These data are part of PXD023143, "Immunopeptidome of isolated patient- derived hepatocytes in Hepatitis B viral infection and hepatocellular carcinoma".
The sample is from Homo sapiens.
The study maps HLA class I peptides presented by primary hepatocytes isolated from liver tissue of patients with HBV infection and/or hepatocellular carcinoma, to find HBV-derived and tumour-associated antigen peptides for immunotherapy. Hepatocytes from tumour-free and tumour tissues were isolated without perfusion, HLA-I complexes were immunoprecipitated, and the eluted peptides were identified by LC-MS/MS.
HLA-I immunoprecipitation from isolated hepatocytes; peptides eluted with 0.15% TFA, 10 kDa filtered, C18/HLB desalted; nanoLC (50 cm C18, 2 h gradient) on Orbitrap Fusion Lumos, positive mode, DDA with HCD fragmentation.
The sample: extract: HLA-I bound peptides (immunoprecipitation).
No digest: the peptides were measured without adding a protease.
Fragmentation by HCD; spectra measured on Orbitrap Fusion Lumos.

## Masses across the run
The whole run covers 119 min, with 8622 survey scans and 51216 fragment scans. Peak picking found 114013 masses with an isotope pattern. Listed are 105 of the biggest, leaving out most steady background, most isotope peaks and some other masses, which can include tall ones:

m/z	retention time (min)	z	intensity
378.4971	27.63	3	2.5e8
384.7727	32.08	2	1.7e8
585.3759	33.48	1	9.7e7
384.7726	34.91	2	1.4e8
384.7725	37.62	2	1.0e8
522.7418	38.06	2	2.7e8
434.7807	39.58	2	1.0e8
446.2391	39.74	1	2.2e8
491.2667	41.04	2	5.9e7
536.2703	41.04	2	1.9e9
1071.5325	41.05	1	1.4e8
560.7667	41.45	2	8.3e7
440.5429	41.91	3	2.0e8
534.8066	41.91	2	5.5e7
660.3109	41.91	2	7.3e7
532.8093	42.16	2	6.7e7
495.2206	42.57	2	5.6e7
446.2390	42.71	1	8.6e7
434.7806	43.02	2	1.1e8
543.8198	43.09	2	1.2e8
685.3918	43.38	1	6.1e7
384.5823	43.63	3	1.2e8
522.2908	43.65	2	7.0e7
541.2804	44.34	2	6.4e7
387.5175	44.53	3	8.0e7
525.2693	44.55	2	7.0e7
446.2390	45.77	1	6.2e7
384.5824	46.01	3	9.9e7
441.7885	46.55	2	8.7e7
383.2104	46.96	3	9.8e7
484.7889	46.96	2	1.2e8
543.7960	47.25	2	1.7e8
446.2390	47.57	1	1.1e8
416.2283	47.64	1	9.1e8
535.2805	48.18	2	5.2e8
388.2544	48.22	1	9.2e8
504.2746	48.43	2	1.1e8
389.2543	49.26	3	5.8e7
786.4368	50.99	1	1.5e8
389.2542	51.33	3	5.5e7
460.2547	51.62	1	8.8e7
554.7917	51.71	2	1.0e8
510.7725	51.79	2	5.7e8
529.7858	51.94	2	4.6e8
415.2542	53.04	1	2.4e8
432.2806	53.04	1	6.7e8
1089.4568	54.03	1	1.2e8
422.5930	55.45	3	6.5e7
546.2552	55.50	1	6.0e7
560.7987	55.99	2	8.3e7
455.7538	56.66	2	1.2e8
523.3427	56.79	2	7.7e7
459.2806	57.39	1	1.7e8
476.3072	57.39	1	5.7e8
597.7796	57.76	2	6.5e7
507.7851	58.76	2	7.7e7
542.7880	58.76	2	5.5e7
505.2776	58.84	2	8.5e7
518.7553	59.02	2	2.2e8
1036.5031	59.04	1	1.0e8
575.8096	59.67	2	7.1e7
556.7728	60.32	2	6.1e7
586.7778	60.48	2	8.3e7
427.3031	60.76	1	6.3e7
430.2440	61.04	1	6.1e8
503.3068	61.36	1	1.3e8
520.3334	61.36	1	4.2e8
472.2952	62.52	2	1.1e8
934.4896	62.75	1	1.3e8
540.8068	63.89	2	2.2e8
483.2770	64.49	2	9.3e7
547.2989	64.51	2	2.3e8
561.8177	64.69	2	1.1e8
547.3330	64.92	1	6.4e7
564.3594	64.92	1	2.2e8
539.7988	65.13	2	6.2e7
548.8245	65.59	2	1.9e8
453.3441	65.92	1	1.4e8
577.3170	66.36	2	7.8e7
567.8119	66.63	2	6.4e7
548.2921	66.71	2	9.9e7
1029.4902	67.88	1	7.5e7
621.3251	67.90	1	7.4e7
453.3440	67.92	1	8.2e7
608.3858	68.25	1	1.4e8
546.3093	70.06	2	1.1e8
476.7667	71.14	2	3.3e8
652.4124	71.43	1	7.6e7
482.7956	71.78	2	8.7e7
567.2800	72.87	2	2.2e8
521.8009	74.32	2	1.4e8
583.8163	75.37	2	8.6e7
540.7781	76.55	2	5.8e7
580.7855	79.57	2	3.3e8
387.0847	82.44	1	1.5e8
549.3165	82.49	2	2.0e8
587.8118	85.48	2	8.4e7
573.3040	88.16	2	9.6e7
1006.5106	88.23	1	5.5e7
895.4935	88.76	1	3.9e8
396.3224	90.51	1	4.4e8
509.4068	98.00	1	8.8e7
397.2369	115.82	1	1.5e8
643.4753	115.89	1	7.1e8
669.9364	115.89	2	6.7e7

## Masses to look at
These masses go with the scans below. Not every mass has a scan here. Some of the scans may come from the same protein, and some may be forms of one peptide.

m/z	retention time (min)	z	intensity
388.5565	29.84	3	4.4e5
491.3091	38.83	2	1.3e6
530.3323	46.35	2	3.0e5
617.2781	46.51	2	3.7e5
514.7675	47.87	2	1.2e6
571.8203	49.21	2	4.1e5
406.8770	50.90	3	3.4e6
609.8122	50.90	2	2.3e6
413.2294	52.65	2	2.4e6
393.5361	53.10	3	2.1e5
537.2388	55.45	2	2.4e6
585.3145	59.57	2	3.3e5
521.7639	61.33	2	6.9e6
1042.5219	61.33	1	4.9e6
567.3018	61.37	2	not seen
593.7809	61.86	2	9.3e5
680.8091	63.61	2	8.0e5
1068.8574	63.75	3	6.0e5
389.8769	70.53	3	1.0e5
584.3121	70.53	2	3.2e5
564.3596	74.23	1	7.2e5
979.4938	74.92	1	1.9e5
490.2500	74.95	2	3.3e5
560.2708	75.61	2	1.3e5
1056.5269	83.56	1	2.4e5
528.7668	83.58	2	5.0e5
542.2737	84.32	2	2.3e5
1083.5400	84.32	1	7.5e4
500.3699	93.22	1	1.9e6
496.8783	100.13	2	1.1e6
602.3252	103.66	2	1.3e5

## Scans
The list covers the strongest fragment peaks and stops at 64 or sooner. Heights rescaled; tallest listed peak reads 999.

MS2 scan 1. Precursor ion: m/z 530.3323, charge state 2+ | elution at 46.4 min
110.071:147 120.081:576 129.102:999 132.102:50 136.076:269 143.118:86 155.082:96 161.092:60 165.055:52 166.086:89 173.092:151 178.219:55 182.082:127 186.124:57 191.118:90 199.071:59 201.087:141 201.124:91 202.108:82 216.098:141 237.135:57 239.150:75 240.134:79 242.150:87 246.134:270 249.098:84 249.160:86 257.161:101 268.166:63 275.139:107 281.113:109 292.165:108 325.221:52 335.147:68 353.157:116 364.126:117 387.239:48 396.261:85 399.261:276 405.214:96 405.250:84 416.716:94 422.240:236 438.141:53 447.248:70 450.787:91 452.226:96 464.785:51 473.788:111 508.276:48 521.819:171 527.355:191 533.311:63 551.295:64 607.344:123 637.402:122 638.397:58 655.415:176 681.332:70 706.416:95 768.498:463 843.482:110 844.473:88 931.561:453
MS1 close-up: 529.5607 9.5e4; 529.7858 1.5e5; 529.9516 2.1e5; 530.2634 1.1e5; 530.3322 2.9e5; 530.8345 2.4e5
Fragment ions: {"132.10": "y1", "136.08": "imm. Y", "268.17": "int(PGL)", "275.14": "b2-NH3", "292.17": "b2", "387.24": "b3-H2O", "396.26": "int(KPGL)", "399.26": "y4", "405.21": "int(YIQ)", "405.25": "b3", "464.79": "b8(2+)", "521.82": "p-NH3(2+)", "527.36": "y5", "533.31": "b4", "655.42": "y6", "768.50": "y7", "931.56": "y8"}
Top hit: KYIQKPGLL (confidence 0.99)
Protein: Membrane progestin receptor alpha (PAQR7, Q86WK9)

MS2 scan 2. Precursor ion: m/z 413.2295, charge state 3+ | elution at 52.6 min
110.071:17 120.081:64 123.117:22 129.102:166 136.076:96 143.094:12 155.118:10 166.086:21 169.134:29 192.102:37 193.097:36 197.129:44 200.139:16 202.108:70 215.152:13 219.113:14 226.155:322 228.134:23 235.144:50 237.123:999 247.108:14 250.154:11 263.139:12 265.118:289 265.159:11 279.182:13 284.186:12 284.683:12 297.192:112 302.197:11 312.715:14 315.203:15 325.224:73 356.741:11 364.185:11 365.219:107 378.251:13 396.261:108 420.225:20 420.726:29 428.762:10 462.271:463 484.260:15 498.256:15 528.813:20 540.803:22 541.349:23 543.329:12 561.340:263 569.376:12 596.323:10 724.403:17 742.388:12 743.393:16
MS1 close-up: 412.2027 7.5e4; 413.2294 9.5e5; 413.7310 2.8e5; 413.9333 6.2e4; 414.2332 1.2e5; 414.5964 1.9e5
Fragment ions: no ion series assigned
Top hit: no peptide assigned

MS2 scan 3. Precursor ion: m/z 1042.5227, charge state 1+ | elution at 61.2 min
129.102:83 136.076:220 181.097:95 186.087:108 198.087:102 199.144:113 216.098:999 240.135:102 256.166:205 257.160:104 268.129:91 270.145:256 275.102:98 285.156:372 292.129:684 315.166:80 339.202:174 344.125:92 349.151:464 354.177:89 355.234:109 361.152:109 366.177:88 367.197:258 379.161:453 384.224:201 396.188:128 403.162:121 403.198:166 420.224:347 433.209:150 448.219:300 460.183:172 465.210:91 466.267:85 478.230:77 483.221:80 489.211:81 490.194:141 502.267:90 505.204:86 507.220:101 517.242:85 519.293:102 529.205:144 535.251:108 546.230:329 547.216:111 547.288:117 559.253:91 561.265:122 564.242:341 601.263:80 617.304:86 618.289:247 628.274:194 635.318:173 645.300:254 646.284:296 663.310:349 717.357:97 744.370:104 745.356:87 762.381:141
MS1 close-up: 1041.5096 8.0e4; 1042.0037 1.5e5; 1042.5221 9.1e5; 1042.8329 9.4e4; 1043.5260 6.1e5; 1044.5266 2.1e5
Fragment ions: {"136.08": "imm. Y", "216.10": "b2", "256.17": "int(GVV)", "285.16": "int(QGV)", "349.15": "int(YQG)", "355.23": "int(GVVV)", "379.16": "b3", "384.22": "int(QGVV)", "448.22": "int(YQGV)", "489.21": "b4-H2O", "490.19": "b4-NH3", "507.22": "b4", "546.23": "b5-H2O", "547.22": "b5-NH3", "564.24": "b5", "635.32": "a6", "645.30": "b6-H2O", "646.28": "b6-NH3", "663.31": "b6", "744.37": "b7-H2O", "745.36": "b7-NH3", "762.38": "b7"}
Top hit: SQYQGVVVY (confidence 0.99)
Protein: 60S ribosome subunit biogenesis protein NIP7 homolog (NIP7, Q9Y221)

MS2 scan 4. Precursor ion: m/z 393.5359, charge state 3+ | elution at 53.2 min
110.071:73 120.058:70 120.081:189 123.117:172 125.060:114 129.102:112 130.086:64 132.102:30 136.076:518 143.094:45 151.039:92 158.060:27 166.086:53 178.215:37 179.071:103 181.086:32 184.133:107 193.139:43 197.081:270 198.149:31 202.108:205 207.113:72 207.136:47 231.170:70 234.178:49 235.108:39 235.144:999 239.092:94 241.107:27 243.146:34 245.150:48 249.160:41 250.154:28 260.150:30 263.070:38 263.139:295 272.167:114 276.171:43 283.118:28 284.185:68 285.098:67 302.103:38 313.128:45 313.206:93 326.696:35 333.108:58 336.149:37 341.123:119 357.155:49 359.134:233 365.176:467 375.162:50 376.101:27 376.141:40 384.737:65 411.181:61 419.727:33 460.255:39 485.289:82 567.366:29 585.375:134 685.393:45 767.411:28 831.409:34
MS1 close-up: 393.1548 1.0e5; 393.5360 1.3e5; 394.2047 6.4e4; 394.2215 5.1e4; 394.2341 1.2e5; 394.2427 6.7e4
Fragment ions: no ion series assigned
Top hit: no reliable match

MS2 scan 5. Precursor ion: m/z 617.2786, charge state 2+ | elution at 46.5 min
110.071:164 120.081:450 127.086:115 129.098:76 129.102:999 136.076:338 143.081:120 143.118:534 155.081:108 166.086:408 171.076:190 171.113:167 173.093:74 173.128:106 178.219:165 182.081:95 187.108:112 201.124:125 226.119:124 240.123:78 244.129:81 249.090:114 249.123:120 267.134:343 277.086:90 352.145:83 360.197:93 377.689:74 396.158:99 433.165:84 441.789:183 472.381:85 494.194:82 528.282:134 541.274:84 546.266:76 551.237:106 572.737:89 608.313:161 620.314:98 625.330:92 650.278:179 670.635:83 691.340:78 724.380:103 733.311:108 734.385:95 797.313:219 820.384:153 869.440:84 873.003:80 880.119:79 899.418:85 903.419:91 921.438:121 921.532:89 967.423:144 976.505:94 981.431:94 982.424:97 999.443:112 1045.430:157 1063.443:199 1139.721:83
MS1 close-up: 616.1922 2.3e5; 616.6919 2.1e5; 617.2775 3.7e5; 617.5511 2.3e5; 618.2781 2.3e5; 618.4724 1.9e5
Fragment ions: {"120.08": "imm. F", "136.08": "imm. Y", "143.12": "a2", "166.09": "y1", "171.11": "b2", "249.12": "y2-H2O", "267.13": "y2", "396.16": "y3-H2O", "528.28": "b5", "691.34": "b6", "820.38": "b7", "903.42": "b8-CH4SO", "967.42": "b8", "999.44": "y8-CH4SO", "1045.43": "y8-H2O", "1063.44": "y8"}
Top hit: AVKNDYEM(+15.99)TF (confidence 0.95)
Protein: Replication protein A 70 kDa DNA-binding subunit (RPA1, P27694)

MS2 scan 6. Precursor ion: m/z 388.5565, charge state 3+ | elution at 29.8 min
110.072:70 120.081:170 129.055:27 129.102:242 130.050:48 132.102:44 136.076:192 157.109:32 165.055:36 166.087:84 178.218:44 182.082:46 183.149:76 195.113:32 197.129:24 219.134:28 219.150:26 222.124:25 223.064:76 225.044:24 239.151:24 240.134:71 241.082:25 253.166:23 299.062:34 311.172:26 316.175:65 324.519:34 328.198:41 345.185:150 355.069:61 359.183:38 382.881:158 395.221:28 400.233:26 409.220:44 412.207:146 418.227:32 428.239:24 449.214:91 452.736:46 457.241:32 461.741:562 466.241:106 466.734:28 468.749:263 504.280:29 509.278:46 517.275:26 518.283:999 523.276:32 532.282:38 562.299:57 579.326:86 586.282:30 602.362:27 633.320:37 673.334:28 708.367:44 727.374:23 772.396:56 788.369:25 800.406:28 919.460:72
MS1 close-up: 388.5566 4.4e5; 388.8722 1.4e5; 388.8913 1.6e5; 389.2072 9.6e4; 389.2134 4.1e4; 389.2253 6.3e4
Fragment ions: {"120.08": "imm. F", "132.10": "y1", "219.13": "y2", "382.88": "p-NH3(3+)", "400.23": "b6-NH3(2+)", "468.75": "y7(2+)", "504.28": "y4", "509.28": "y8-H2O(2+)", "518.28": "y8(2+)", "633.32": "y5", "772.40": "y6-NH3", "919.46": "y7-NH3"}
Top hit: KVFRERESL (confidence 0.99)
Protein: Stomatin-like protein 2, mitochondrial (STOML2, Q9UJZ1)

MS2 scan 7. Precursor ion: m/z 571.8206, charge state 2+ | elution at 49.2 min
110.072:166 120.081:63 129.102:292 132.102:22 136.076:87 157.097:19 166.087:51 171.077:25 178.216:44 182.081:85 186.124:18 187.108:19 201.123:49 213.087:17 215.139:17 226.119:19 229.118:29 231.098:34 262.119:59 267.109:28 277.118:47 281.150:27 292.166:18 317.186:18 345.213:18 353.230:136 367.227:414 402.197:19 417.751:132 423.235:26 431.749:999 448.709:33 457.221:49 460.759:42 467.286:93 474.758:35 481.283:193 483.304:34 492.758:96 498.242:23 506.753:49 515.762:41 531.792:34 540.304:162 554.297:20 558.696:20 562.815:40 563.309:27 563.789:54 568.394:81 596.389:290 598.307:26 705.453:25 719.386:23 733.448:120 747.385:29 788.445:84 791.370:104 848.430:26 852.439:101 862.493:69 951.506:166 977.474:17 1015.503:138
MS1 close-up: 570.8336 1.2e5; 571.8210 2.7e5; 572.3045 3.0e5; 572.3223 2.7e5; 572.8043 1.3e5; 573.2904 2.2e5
Fragment ions: {"110.07": "imm. H", "136.08": "imm. Y", "182.08": "y1", "201.12": "int(EV-CO)", "229.12": "int(EV)", "267.11": "int(HE)", "281.15": "y2", "367.23": "b6(2+)", "423.24": "b7-NH3(2+)", "431.75": "b7(2+)", "481.28": "b8(2+)", "483.30": "b4", "562.82": "p-H2O(2+)", "563.31": "p-NH3(2+)", "568.39": "a5", "596.39": "b5", "705.45": "a6", "733.45": "b6", "862.49": "b7"}
Top hit: RVINLHEVY (confidence 0.99)
Protein: Serine/threonine-protein kinase 17B (STK17B, O94768)

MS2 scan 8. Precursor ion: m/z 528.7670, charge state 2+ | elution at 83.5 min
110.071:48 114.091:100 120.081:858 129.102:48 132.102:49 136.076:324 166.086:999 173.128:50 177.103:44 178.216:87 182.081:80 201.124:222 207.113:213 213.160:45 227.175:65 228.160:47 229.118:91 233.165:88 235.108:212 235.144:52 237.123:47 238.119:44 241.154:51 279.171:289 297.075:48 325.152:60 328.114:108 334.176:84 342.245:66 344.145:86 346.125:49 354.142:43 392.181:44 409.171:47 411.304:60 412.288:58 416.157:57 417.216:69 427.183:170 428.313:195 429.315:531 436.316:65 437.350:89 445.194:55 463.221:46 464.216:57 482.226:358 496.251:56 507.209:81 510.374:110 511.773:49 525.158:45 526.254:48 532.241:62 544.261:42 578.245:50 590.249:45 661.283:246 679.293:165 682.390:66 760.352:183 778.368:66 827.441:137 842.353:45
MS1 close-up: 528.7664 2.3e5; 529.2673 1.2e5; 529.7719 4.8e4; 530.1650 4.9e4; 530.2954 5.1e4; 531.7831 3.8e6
Fragment ions: {"120.08": "imm. F", "136.08": "imm. Y", "166.09": "y1", "173.13": "int(TV-CO)", "201.12": "int(TV)", "207.11": "a2", "213.16": "int(VL)", "229.12": "int(VE)", "235.11": "b2", "279.17": "y2", "328.11": "int(EDT-H2O)", "334.18": "b3", "344.15": "int(VED)", "346.13": "int(EDT)", "392.18": "int(YVE)", "445.19": "int(VEDT)", "463.22": "b4", "507.21": "int(YVED)", "578.25": "b5", "661.28": "b6-H2O", "679.29": "b6", "760.35": "b7-H2O", "778.37": "b7"}
Top hit: AYVEDTVLF (confidence 0.99)
Protein: Rho guanine nucleotide exchange factor 26 (ARHGEF26, Q96DR7)

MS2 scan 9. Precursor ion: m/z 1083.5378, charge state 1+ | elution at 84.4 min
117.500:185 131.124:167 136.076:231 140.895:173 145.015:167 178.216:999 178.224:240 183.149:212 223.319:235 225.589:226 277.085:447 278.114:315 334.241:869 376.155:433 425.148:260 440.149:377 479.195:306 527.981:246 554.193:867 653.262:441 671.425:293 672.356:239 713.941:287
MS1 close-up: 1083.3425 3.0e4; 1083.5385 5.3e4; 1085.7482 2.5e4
Fragment ions: {"136.08": "imm. Y", "278.11": "b2", "376.16": "int(M(+15.99)EV)", "425.15": "b3", "440.15": "int(YM(+15.99)E)", "554.19": "b4", "653.26": "b5"}
Top hit: NYM(+15.99)EVVSLL (confidence 0.95)
Protein: Glycerol-3-phosphate dehydrogenase, mitochondrial (GPD2, P43304)

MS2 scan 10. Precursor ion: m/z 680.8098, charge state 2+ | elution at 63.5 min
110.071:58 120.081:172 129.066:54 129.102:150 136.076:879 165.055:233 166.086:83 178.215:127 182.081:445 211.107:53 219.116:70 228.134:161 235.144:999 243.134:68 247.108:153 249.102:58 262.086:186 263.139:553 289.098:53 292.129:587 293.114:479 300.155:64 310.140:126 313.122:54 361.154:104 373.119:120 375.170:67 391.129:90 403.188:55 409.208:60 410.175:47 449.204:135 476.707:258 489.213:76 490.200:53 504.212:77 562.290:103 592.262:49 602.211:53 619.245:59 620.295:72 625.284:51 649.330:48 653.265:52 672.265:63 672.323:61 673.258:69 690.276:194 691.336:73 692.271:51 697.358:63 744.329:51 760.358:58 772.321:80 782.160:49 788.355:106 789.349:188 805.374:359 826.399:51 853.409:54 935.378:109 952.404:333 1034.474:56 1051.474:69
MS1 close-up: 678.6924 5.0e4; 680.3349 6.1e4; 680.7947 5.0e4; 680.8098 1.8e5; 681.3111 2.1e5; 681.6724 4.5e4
Fragment ions: {"136.08": "imm. Y", "182.08": "y1", "228.13": "int(VQ)", "235.14": "a2", "243.13": "int(LE)", "262.09": "int(NM(+15.99))", "263.14": "b2", "292.13": "y2-H2O", "293.11": "y2-NH3", "300.16": "int(ADL)", "310.14": "y2", "361.15": "int(NM(+15.99)V)", "373.12": "int(ENM(+15.99)-H2O)", "375.17": "int(M(+15.99)VQ)", "391.13": "int(ENM(+15.99))", "409.21": "y3", "449.20": "b4", "489.21": "int(NM(+15.99)VQ)", "490.20": "int(ENM(+15.99)V)", "504.21": "int(LENM(+15.99))", "562.29": "b5", "653.27": "y5-NH3", "691.34": "b6", "805.37": "b7", "935.38": "b8-NH3", "952.40": "b8", "1034.47": "y9-CH4SO", "1051.47": "b9"}
Top hit: YVADLENM(+15.99)VQY (confidence 0.99)
Protein: E3 ubiquitin-protein ligase RNF146 (RNF146, Q9NTX7)

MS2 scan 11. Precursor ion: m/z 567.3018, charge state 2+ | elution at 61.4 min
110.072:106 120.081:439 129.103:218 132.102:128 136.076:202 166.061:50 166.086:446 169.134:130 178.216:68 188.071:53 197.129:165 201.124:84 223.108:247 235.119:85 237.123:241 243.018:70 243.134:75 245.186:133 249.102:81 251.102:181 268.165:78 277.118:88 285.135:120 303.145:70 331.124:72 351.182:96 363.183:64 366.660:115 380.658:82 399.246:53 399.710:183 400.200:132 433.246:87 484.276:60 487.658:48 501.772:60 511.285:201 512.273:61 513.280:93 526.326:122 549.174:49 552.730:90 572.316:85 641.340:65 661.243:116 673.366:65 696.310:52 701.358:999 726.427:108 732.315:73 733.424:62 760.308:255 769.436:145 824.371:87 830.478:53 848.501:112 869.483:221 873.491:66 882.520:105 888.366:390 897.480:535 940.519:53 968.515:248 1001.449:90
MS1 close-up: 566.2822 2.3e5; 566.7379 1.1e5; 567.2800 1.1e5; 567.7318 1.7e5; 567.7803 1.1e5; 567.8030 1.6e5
Fragment ions: {"120.08": "imm. F", "166.09": "y1", "237.12": "y2", "268.17": "int(PVA)", "351.18": "b6(2+)", "399.71": "b7(2+)", "433.25": "y4", "572.32": "b5", "673.37": "a6", "701.36": "b6", "869.48": "a8", "897.48": "b8", "940.52": "a9", "968.52": "b9"}
Top hit: RQSSLEPVAF (confidence 0.90)
Protein: Coronin-7 (CORO7, P57737)

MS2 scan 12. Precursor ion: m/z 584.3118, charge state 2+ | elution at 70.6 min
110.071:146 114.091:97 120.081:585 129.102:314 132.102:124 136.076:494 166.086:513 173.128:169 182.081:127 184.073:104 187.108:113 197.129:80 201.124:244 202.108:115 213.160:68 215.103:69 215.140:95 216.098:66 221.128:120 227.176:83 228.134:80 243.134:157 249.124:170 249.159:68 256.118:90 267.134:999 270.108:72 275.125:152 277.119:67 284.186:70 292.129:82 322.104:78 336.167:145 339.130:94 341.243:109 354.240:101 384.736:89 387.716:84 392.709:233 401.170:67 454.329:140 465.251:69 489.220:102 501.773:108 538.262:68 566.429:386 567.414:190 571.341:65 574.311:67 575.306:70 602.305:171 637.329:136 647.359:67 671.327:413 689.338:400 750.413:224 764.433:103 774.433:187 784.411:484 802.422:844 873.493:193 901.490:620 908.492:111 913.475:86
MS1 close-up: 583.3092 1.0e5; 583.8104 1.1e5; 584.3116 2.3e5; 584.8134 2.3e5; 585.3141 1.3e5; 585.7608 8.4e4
Fragment ions: {"110.07": "imm. H", "120.08": "imm. F", "166.09": "y1", "173.13": "int(LS-CO)", "187.11": "int(VD-CO)", "201.12": "int(LS)", "213.16": "int(LV)", "215.10": "int(VD)", "249.12": "y2-H2O", "267.13": "y2", "275.13": "b2", "336.17": "b6-H2O(2+)", "392.71": "b7-H2O(2+)", "489.22": "b4", "501.77": "b9(2+)", "574.31": "a5", "575.31": "p-H2O(2+)", "602.31": "b5", "671.33": "b6-H2O", "689.34": "b6", "784.41": "b7-H2O", "802.42": "b7", "873.49": "a8", "901.49": "b8"}
Top hit: HHVDLSLVTF (confidence 0.99)
Protein: TBC1 domain family member 2A (TBC1D2, Q9BYX2)

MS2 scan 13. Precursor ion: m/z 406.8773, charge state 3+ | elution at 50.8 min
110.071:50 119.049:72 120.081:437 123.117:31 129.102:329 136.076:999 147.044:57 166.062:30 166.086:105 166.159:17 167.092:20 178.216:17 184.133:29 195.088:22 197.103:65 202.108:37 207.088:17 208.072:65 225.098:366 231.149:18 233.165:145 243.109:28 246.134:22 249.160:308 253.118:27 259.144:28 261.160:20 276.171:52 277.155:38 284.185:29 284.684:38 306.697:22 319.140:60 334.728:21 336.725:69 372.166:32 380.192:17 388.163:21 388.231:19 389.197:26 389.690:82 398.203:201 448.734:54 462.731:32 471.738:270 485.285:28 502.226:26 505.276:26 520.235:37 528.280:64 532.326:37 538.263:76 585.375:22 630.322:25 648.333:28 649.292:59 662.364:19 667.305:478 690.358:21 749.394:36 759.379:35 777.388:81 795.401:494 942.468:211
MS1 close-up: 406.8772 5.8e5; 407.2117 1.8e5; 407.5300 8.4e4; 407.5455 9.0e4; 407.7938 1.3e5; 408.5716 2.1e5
Fragment ions: {"120.08": "imm. F", "136.08": "imm. Y", "166.09": "y1", "233.17": "int(IF-CO)", "249.16": "a2", "253.12": "y2", "259.14": "b2-H2O", "261.16": "int(IF)", "276.17": "int(FK)", "277.16": "b2", "389.20": "y6-H2O(2+)", "389.69": "y6-NH3(2+)", "398.20": "y6(2+)", "462.73": "y7-H2O(2+)", "471.74": "y7(2+)", "502.23": "int(ERES)", "528.28": "y8(2+)", "538.26": "y4", "649.29": "y5-H2O", "667.31": "y5", "777.39": "y6-H2O", "795.40": "y6", "942.47": "y7"}
Top hit: YIFKERESF (confidence 0.99)
Protein: Activating signal cointegrator 1 complex subunit 1 (ASCC1, Q8N9N2)

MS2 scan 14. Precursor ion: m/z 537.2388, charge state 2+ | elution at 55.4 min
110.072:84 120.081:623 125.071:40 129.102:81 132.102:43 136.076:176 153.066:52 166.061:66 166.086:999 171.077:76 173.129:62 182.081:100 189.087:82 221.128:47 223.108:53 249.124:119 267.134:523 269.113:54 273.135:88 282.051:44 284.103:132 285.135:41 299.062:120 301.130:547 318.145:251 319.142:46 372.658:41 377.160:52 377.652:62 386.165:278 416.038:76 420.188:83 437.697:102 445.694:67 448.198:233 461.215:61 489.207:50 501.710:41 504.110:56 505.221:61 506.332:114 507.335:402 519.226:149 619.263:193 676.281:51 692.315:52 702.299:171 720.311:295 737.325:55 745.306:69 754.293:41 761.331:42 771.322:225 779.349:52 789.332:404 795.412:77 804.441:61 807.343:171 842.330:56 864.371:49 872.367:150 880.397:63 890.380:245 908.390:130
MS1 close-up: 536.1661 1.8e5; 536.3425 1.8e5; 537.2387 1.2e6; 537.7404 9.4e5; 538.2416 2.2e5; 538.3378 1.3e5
Fragment ions: {"110.07": "imm. H", "120.08": "imm. F", "136.08": "imm. Y", "166.09": "y1", "171.08": "int(TS-H2O)", "189.09": "int(TS)", "249.12": "y2-H2O", "267.13": "y2", "273.14": "a2", "285.14": "int(HF)", "301.13": "b2", "319.14": "int(FGN)", "420.19": "int(FGNT)", "445.69": "b8-H2O(2+)", "448.20": "b3", "505.22": "b4", "619.26": "b5", "692.32": "a6", "702.30": "b6-H2O", "720.31": "b6", "779.35": "a7", "789.33": "b7-H2O", "807.34": "b7", "880.40": "a8", "890.38": "b8-H2O", "908.39": "b8"}
Top hit: YHFGNTSTF (confidence 0.99)
Protein: Alcohol dehydrogenase 6 (ADH6, P28332)

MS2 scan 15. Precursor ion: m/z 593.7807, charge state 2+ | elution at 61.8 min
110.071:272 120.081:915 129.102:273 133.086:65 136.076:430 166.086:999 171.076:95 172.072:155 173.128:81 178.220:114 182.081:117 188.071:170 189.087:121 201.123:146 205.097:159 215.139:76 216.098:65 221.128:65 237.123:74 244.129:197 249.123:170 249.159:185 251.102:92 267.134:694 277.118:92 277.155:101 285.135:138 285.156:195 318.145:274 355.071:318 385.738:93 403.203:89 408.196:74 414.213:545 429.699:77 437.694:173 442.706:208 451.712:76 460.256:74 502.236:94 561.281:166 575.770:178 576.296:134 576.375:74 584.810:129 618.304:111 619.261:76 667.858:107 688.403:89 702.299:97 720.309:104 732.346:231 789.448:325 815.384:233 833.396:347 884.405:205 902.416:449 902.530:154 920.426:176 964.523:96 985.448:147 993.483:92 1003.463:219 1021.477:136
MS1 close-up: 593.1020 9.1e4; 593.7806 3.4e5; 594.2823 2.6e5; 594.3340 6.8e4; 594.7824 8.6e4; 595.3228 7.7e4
Against scan 14, this peptide measures about 113.08 Da heavier. Recurring here: scan 14's y1 and y2. Shifted by that mass: scan 14's b2 to 414.21 (b3 here), b3 to 561.28 (b4 here), b4 to 618.30 (b5 here), b5 to 732.35 (b6 here), b6 to 833.40 (b7 here).
Fragment ions: {"110.07": "imm. H", "120.08": "imm. F", "136.08": "imm. Y", "166.09": "y1", "171.08": "int(TS-H2O)", "172.07": "int(GN)", "189.09": "int(TS)", "205.10": "int(FG)", "216.10": "int(NT)", "249.12": "y2-H2O", "249.16": "a2", "267.13": "y2", "277.16": "b2", "285.14": "int(HF)", "408.20": "b7-H2O(2+)", "414.21": "b3", "451.71": "b8-H2O(2+)", "502.24": "b9-H2O(2+)", "561.28": "b4", "618.30": "b5", "732.35": "b6", "815.38": "b7-H2O", "833.40": "b7", "902.42": "b8-H2O", "920.43": "b8", "993.48": "a9", "1003.46": "b9-H2O", "1021.48": "b9"}
Top hit: IYHFGNTSTF (confidence 0.99)
Protein: Alcohol dehydrogenase 6 (ADH6, P28332)

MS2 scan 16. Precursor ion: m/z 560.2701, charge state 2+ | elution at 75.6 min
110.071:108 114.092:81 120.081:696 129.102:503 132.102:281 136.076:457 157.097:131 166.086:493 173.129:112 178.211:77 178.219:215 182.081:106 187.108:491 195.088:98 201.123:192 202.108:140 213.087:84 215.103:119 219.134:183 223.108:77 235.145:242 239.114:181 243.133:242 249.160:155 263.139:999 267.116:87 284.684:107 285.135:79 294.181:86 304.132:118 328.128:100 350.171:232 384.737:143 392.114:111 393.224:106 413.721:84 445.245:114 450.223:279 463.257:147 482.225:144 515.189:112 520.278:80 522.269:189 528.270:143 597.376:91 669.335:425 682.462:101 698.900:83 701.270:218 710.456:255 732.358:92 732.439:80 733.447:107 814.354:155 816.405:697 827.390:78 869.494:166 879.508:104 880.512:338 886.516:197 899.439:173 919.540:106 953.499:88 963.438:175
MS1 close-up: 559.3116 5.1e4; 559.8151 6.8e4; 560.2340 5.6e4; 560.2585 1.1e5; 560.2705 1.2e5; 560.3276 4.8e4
Fragment ions: {"120.08": "imm. F", "129.10": "a2", "157.10": "b2", "166.09": "y1", "304.13": "b3", "393.22": "y3", "450.22": "y7-CH4SO(2+)", "482.23": "y7(2+)", "522.27": "y4", "528.27": "p-CH4SO(2+)", "669.34": "y5", "816.41": "y6", "899.44": "y7-CH4SO", "963.44": "y7"}
Top hit: GVM(+15.99)FFERAF (confidence 0.95)
Protein: Cytochrome b-c1 complex subunit 9 (UQCR10, Q9UDW1)

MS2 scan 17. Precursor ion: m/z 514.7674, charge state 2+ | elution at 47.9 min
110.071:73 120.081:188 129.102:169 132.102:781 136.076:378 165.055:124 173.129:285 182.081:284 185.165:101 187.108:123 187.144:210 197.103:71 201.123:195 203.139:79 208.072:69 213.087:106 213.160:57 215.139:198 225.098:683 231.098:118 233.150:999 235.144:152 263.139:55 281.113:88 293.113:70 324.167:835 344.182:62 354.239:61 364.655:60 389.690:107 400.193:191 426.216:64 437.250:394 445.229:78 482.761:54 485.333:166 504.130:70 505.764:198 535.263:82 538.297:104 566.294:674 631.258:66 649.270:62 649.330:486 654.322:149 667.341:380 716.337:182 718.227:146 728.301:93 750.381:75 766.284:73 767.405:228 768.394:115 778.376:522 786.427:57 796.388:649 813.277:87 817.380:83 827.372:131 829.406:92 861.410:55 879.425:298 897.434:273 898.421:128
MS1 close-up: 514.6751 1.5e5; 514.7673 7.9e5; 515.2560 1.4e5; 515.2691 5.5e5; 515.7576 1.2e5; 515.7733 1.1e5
Fragment ions: {"110.07": "imm. H", "132.10": "y1", "185.17": "int(VL-CO)", "197.10": "a2", "213.09": "int(ET-H2O)", "213.16": "int(VL)", "215.14": "y2-H2O", "225.10": "b2", "231.10": "int(ET)", "233.15": "y2", "324.17": "b3", "344.18": "y3-H2O", "389.69": "b7-H2O(2+)", "437.25": "b4", "445.23": "y4-H2O", "505.76": "p-H2O(2+)", "538.30": "a5", "566.29": "b5", "649.33": "b6-H2O", "667.34": "b6", "768.39": "a7", "778.38": "b7-H2O", "786.43": "y7-H2O", "796.39": "b7", "879.43": "b8-H2O", "897.43": "b8"}
Top hit: SHVLETETI (confidence 0.99)
Protein: Phosphatidate phosphatase LPIN2 (LPIN2, Q92539)

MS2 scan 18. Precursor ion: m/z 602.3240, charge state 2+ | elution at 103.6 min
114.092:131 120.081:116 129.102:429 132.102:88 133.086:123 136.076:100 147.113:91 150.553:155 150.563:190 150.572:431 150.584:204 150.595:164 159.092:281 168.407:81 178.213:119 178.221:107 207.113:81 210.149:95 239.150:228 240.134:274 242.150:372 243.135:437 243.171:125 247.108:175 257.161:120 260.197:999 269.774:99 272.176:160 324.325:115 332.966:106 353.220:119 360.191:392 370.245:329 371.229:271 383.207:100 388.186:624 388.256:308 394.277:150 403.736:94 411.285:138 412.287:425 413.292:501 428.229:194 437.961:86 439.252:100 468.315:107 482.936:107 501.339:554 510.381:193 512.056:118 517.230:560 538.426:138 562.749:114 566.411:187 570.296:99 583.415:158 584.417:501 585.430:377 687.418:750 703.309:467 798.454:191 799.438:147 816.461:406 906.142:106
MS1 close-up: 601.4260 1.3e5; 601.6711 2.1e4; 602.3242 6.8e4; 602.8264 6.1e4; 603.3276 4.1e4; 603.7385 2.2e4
Fragment ions: {"114.09": "y1-H2O", "132.10": "y1", "136.08": "imm. Y", "159.09": "imm. W", "242.15": "int(LQ)", "243.14": "int(IE)", "243.17": "y2-NH3", "247.11": "a2", "257.16": "int(QK)", "260.20": "y2", "360.19": "a3", "370.25": "y3-H2O", "371.23": "y3-NH3", "388.19": "b3", "388.26": "y3", "428.23": "int(WLQ)", "501.34": "y4", "517.23": "b4", "687.42": "y5", "703.31": "b5", "798.45": "y6-H2O", "799.44": "y6-NH3", "816.46": "y6"}
Top hit: (-17.03)-QYIEWLQKL (confidence 0.99)
Protein: Coagulation factor VII (F7, P08709)

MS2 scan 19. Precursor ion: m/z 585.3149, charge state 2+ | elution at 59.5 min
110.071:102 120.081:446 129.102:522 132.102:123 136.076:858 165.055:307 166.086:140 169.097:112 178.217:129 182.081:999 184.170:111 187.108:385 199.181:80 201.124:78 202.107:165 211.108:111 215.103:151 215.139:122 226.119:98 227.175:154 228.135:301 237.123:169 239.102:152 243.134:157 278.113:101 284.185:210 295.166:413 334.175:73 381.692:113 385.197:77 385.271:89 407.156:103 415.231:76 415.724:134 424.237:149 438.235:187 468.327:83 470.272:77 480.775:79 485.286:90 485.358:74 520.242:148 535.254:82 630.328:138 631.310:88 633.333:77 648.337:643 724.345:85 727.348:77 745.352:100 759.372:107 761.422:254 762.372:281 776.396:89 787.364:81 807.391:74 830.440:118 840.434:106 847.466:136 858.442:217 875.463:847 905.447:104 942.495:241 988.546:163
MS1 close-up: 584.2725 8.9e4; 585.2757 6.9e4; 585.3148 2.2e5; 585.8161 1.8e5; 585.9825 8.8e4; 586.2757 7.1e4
Fragment ions: {"136.08": "imm. Y", "182.08": "y1", "199.18": "int(LL-CO)", "211.11": "b2-NH3", "215.14": "int(EL-CO)", "227.18": "int(LL)", "228.14": "b2", "243.13": "int(EL)", "278.11": "int(NY)", "295.17": "y2", "381.69": "b6(2+)", "407.16": "int(NYE)", "438.24": "b7(2+)", "470.27": "b4", "520.24": "int(NYEL)", "535.25": "int(KNYE)", "633.33": "b5", "745.35": "b6-NH3", "762.37": "b6", "847.47": "a7", "858.44": "b7-NH3", "875.46": "b7", "942.50": "y7", "988.55": "b8"}
Top hit: VQKNYELLY (confidence 0.99)
Protein: Protein EFR3 homolog A (EFR3A, Q14156)

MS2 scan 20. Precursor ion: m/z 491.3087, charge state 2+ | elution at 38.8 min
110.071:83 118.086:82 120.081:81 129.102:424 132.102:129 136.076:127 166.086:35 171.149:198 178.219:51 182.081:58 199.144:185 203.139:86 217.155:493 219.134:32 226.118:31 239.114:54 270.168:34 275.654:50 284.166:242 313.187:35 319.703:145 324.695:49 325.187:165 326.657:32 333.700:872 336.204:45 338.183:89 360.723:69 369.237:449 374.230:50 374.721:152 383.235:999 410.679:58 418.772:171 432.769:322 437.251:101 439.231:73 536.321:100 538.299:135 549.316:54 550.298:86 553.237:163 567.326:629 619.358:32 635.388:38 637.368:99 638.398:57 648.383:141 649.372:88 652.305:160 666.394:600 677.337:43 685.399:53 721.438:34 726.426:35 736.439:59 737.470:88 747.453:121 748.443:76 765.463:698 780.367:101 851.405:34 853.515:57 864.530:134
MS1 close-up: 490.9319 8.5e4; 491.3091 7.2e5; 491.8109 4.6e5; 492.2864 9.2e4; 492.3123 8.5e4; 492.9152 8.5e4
Fragment ions: {"110.07": "imm. H", "118.09": "y1", "199.14": "y2-H2O", "217.16": "y2", "275.65": "b5-NH3(2+)", "284.17": "b5(2+)", "324.70": "b6-H2O(2+)", "325.19": "b6-NH3(2+)", "333.70": "b6(2+)", "336.20": "int(HVV)", "338.18": "int(VTH)", "374.23": "b7-H2O(2+)", "374.72": "b7-NH3(2+)", "383.24": "b7(2+)", "432.77": "b8(2+)", "437.25": "int(VTHV)", "439.23": "int(TVTH)", "549.32": "b5-H2O", "550.30": "b5-NH3", "567.33": "b5", "635.39": "y6-H2O", "638.40": "a6", "648.38": "b6-H2O", "649.37": "b6-NH3", "666.39": "b6", "737.47": "a7", "747.45": "b7-H2O", "748.44": "b7-NH3", "765.46": "b7", "853.52": "y8", "864.53": "b8"}
Top hit: KTVTHVVVV (confidence 0.99)
Protein: ETS-related transcription factor Elf-2 (ELF2, Q15723)
Probably mixed in: THDQAVQAL/2 at m/z 491.75, with y1 132.10, y2 203.14, b2 239.11, b5 553.24, b6 652.31, b7 780.37, b8 851.41

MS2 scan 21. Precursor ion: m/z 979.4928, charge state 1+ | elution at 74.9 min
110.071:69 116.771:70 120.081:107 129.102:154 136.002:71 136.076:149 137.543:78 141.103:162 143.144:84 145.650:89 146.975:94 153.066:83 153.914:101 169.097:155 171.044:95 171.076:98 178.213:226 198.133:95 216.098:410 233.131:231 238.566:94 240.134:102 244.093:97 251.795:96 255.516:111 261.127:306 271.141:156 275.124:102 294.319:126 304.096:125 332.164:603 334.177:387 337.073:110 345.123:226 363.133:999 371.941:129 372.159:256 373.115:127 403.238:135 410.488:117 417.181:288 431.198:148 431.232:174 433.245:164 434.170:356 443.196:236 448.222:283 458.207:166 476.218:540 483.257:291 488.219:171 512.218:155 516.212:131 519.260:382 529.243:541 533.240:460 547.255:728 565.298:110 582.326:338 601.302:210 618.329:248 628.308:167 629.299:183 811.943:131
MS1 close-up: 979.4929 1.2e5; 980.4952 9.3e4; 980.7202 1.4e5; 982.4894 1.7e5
Fragment ions: {"120.08": "imm. F", "216.10": "b2", "332.16": "int(M(+15.99)IA)", "334.18": "y3", "363.13": "b3", "431.23": "int(M(+15.99)IAV)", "433.25": "y4", "448.22": "a4", "458.21": "b4-H2O", "476.22": "b4", "483.26": "b5-CH4SO", "519.26": "a5", "529.24": "b5-H2O", "547.26": "b5", "582.33": "b6-CH4SO", "628.31": "b6-H2O", "629.30": "b6-NH3"}
Top hit: SQM(+15.99)IAVPAF (confidence 0.99)
Protein: Protein EFR3 homolog A (EFR3A, Q14156)

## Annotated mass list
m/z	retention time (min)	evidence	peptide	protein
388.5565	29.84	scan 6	KVFRERESL	STOML2
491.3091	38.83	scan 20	KTVTHVVVV	ELF2
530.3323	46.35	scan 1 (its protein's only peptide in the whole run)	KYIQKPGLL	PAQR7 (rests on one peptide)
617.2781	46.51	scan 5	AVKNDYEM(+15.99)TF	RPA1
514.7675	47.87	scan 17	SHVLETETI	LPIN2
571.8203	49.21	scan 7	RVINLHEVY	STK17B
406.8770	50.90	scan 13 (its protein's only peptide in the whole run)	YIFKERESF	ASCC1 (rests on one peptide)
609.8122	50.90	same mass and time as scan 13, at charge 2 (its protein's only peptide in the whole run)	YIFKERESF	ASCC1 (rests on one peptide)
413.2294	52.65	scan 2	unknown	-
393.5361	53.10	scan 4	unknown	-
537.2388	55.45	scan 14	YHFGNTSTF	ADH6
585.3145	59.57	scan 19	VQKNYELLY	EFR3A
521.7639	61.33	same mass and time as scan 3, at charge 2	SQYQGVVVY	NIP7
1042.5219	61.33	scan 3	SQYQGVVVY	NIP7
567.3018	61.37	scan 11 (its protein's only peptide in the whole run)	RQSSLEPVAF	CORO7 (rests on one peptide)
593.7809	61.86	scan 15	IYHFGNTSTF	ADH6
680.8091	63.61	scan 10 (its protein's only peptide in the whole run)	YVADLENM(+15.99)VQY	RNF146 (rests on one peptide)
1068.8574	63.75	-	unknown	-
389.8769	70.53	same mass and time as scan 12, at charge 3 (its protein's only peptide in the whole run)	HHVDLSLVTF	TBC1D2 (rests on one peptide)
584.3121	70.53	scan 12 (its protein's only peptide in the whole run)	HHVDLSLVTF	TBC1D2 (rests on one peptide)
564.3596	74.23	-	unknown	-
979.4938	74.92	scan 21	SQM(+15.99)IAVPAF	EFR3A
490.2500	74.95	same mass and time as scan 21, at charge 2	SQM(+15.99)IAVPAF	EFR3A
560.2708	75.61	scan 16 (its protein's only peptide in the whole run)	GVM(+15.99)FFERAF	UQCR10 (rests on one peptide)
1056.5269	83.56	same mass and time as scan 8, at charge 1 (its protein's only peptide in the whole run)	AYVEDTVLF	ARHGEF26 (rests on one peptide)
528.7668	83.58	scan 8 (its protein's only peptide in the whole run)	AYVEDTVLF	ARHGEF26 (rests on one peptide)
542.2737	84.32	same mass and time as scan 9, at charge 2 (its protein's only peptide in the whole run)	NYM(+15.99)EVVSLL	GPD2 (rests on one peptide)
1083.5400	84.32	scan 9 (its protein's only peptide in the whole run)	NYM(+15.99)EVVSLL	GPD2 (rests on one peptide)
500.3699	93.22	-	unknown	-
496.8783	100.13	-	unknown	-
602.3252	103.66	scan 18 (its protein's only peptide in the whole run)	(-17.03)-QYIEWLQKL	F7 (rests on one peptide)

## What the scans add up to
- Scans 14 and 15: 2 peptides of Alcohol dehydrogenase 6 (ADH6, P28332). These scans cover residues 138-147 of its 368 residues.
- Scans 19 and 21: 2 peptides of Protein EFR3 homolog A (EFR3A, Q14156). These scans cover residues 544-552 and 609-617 of its 821 residues.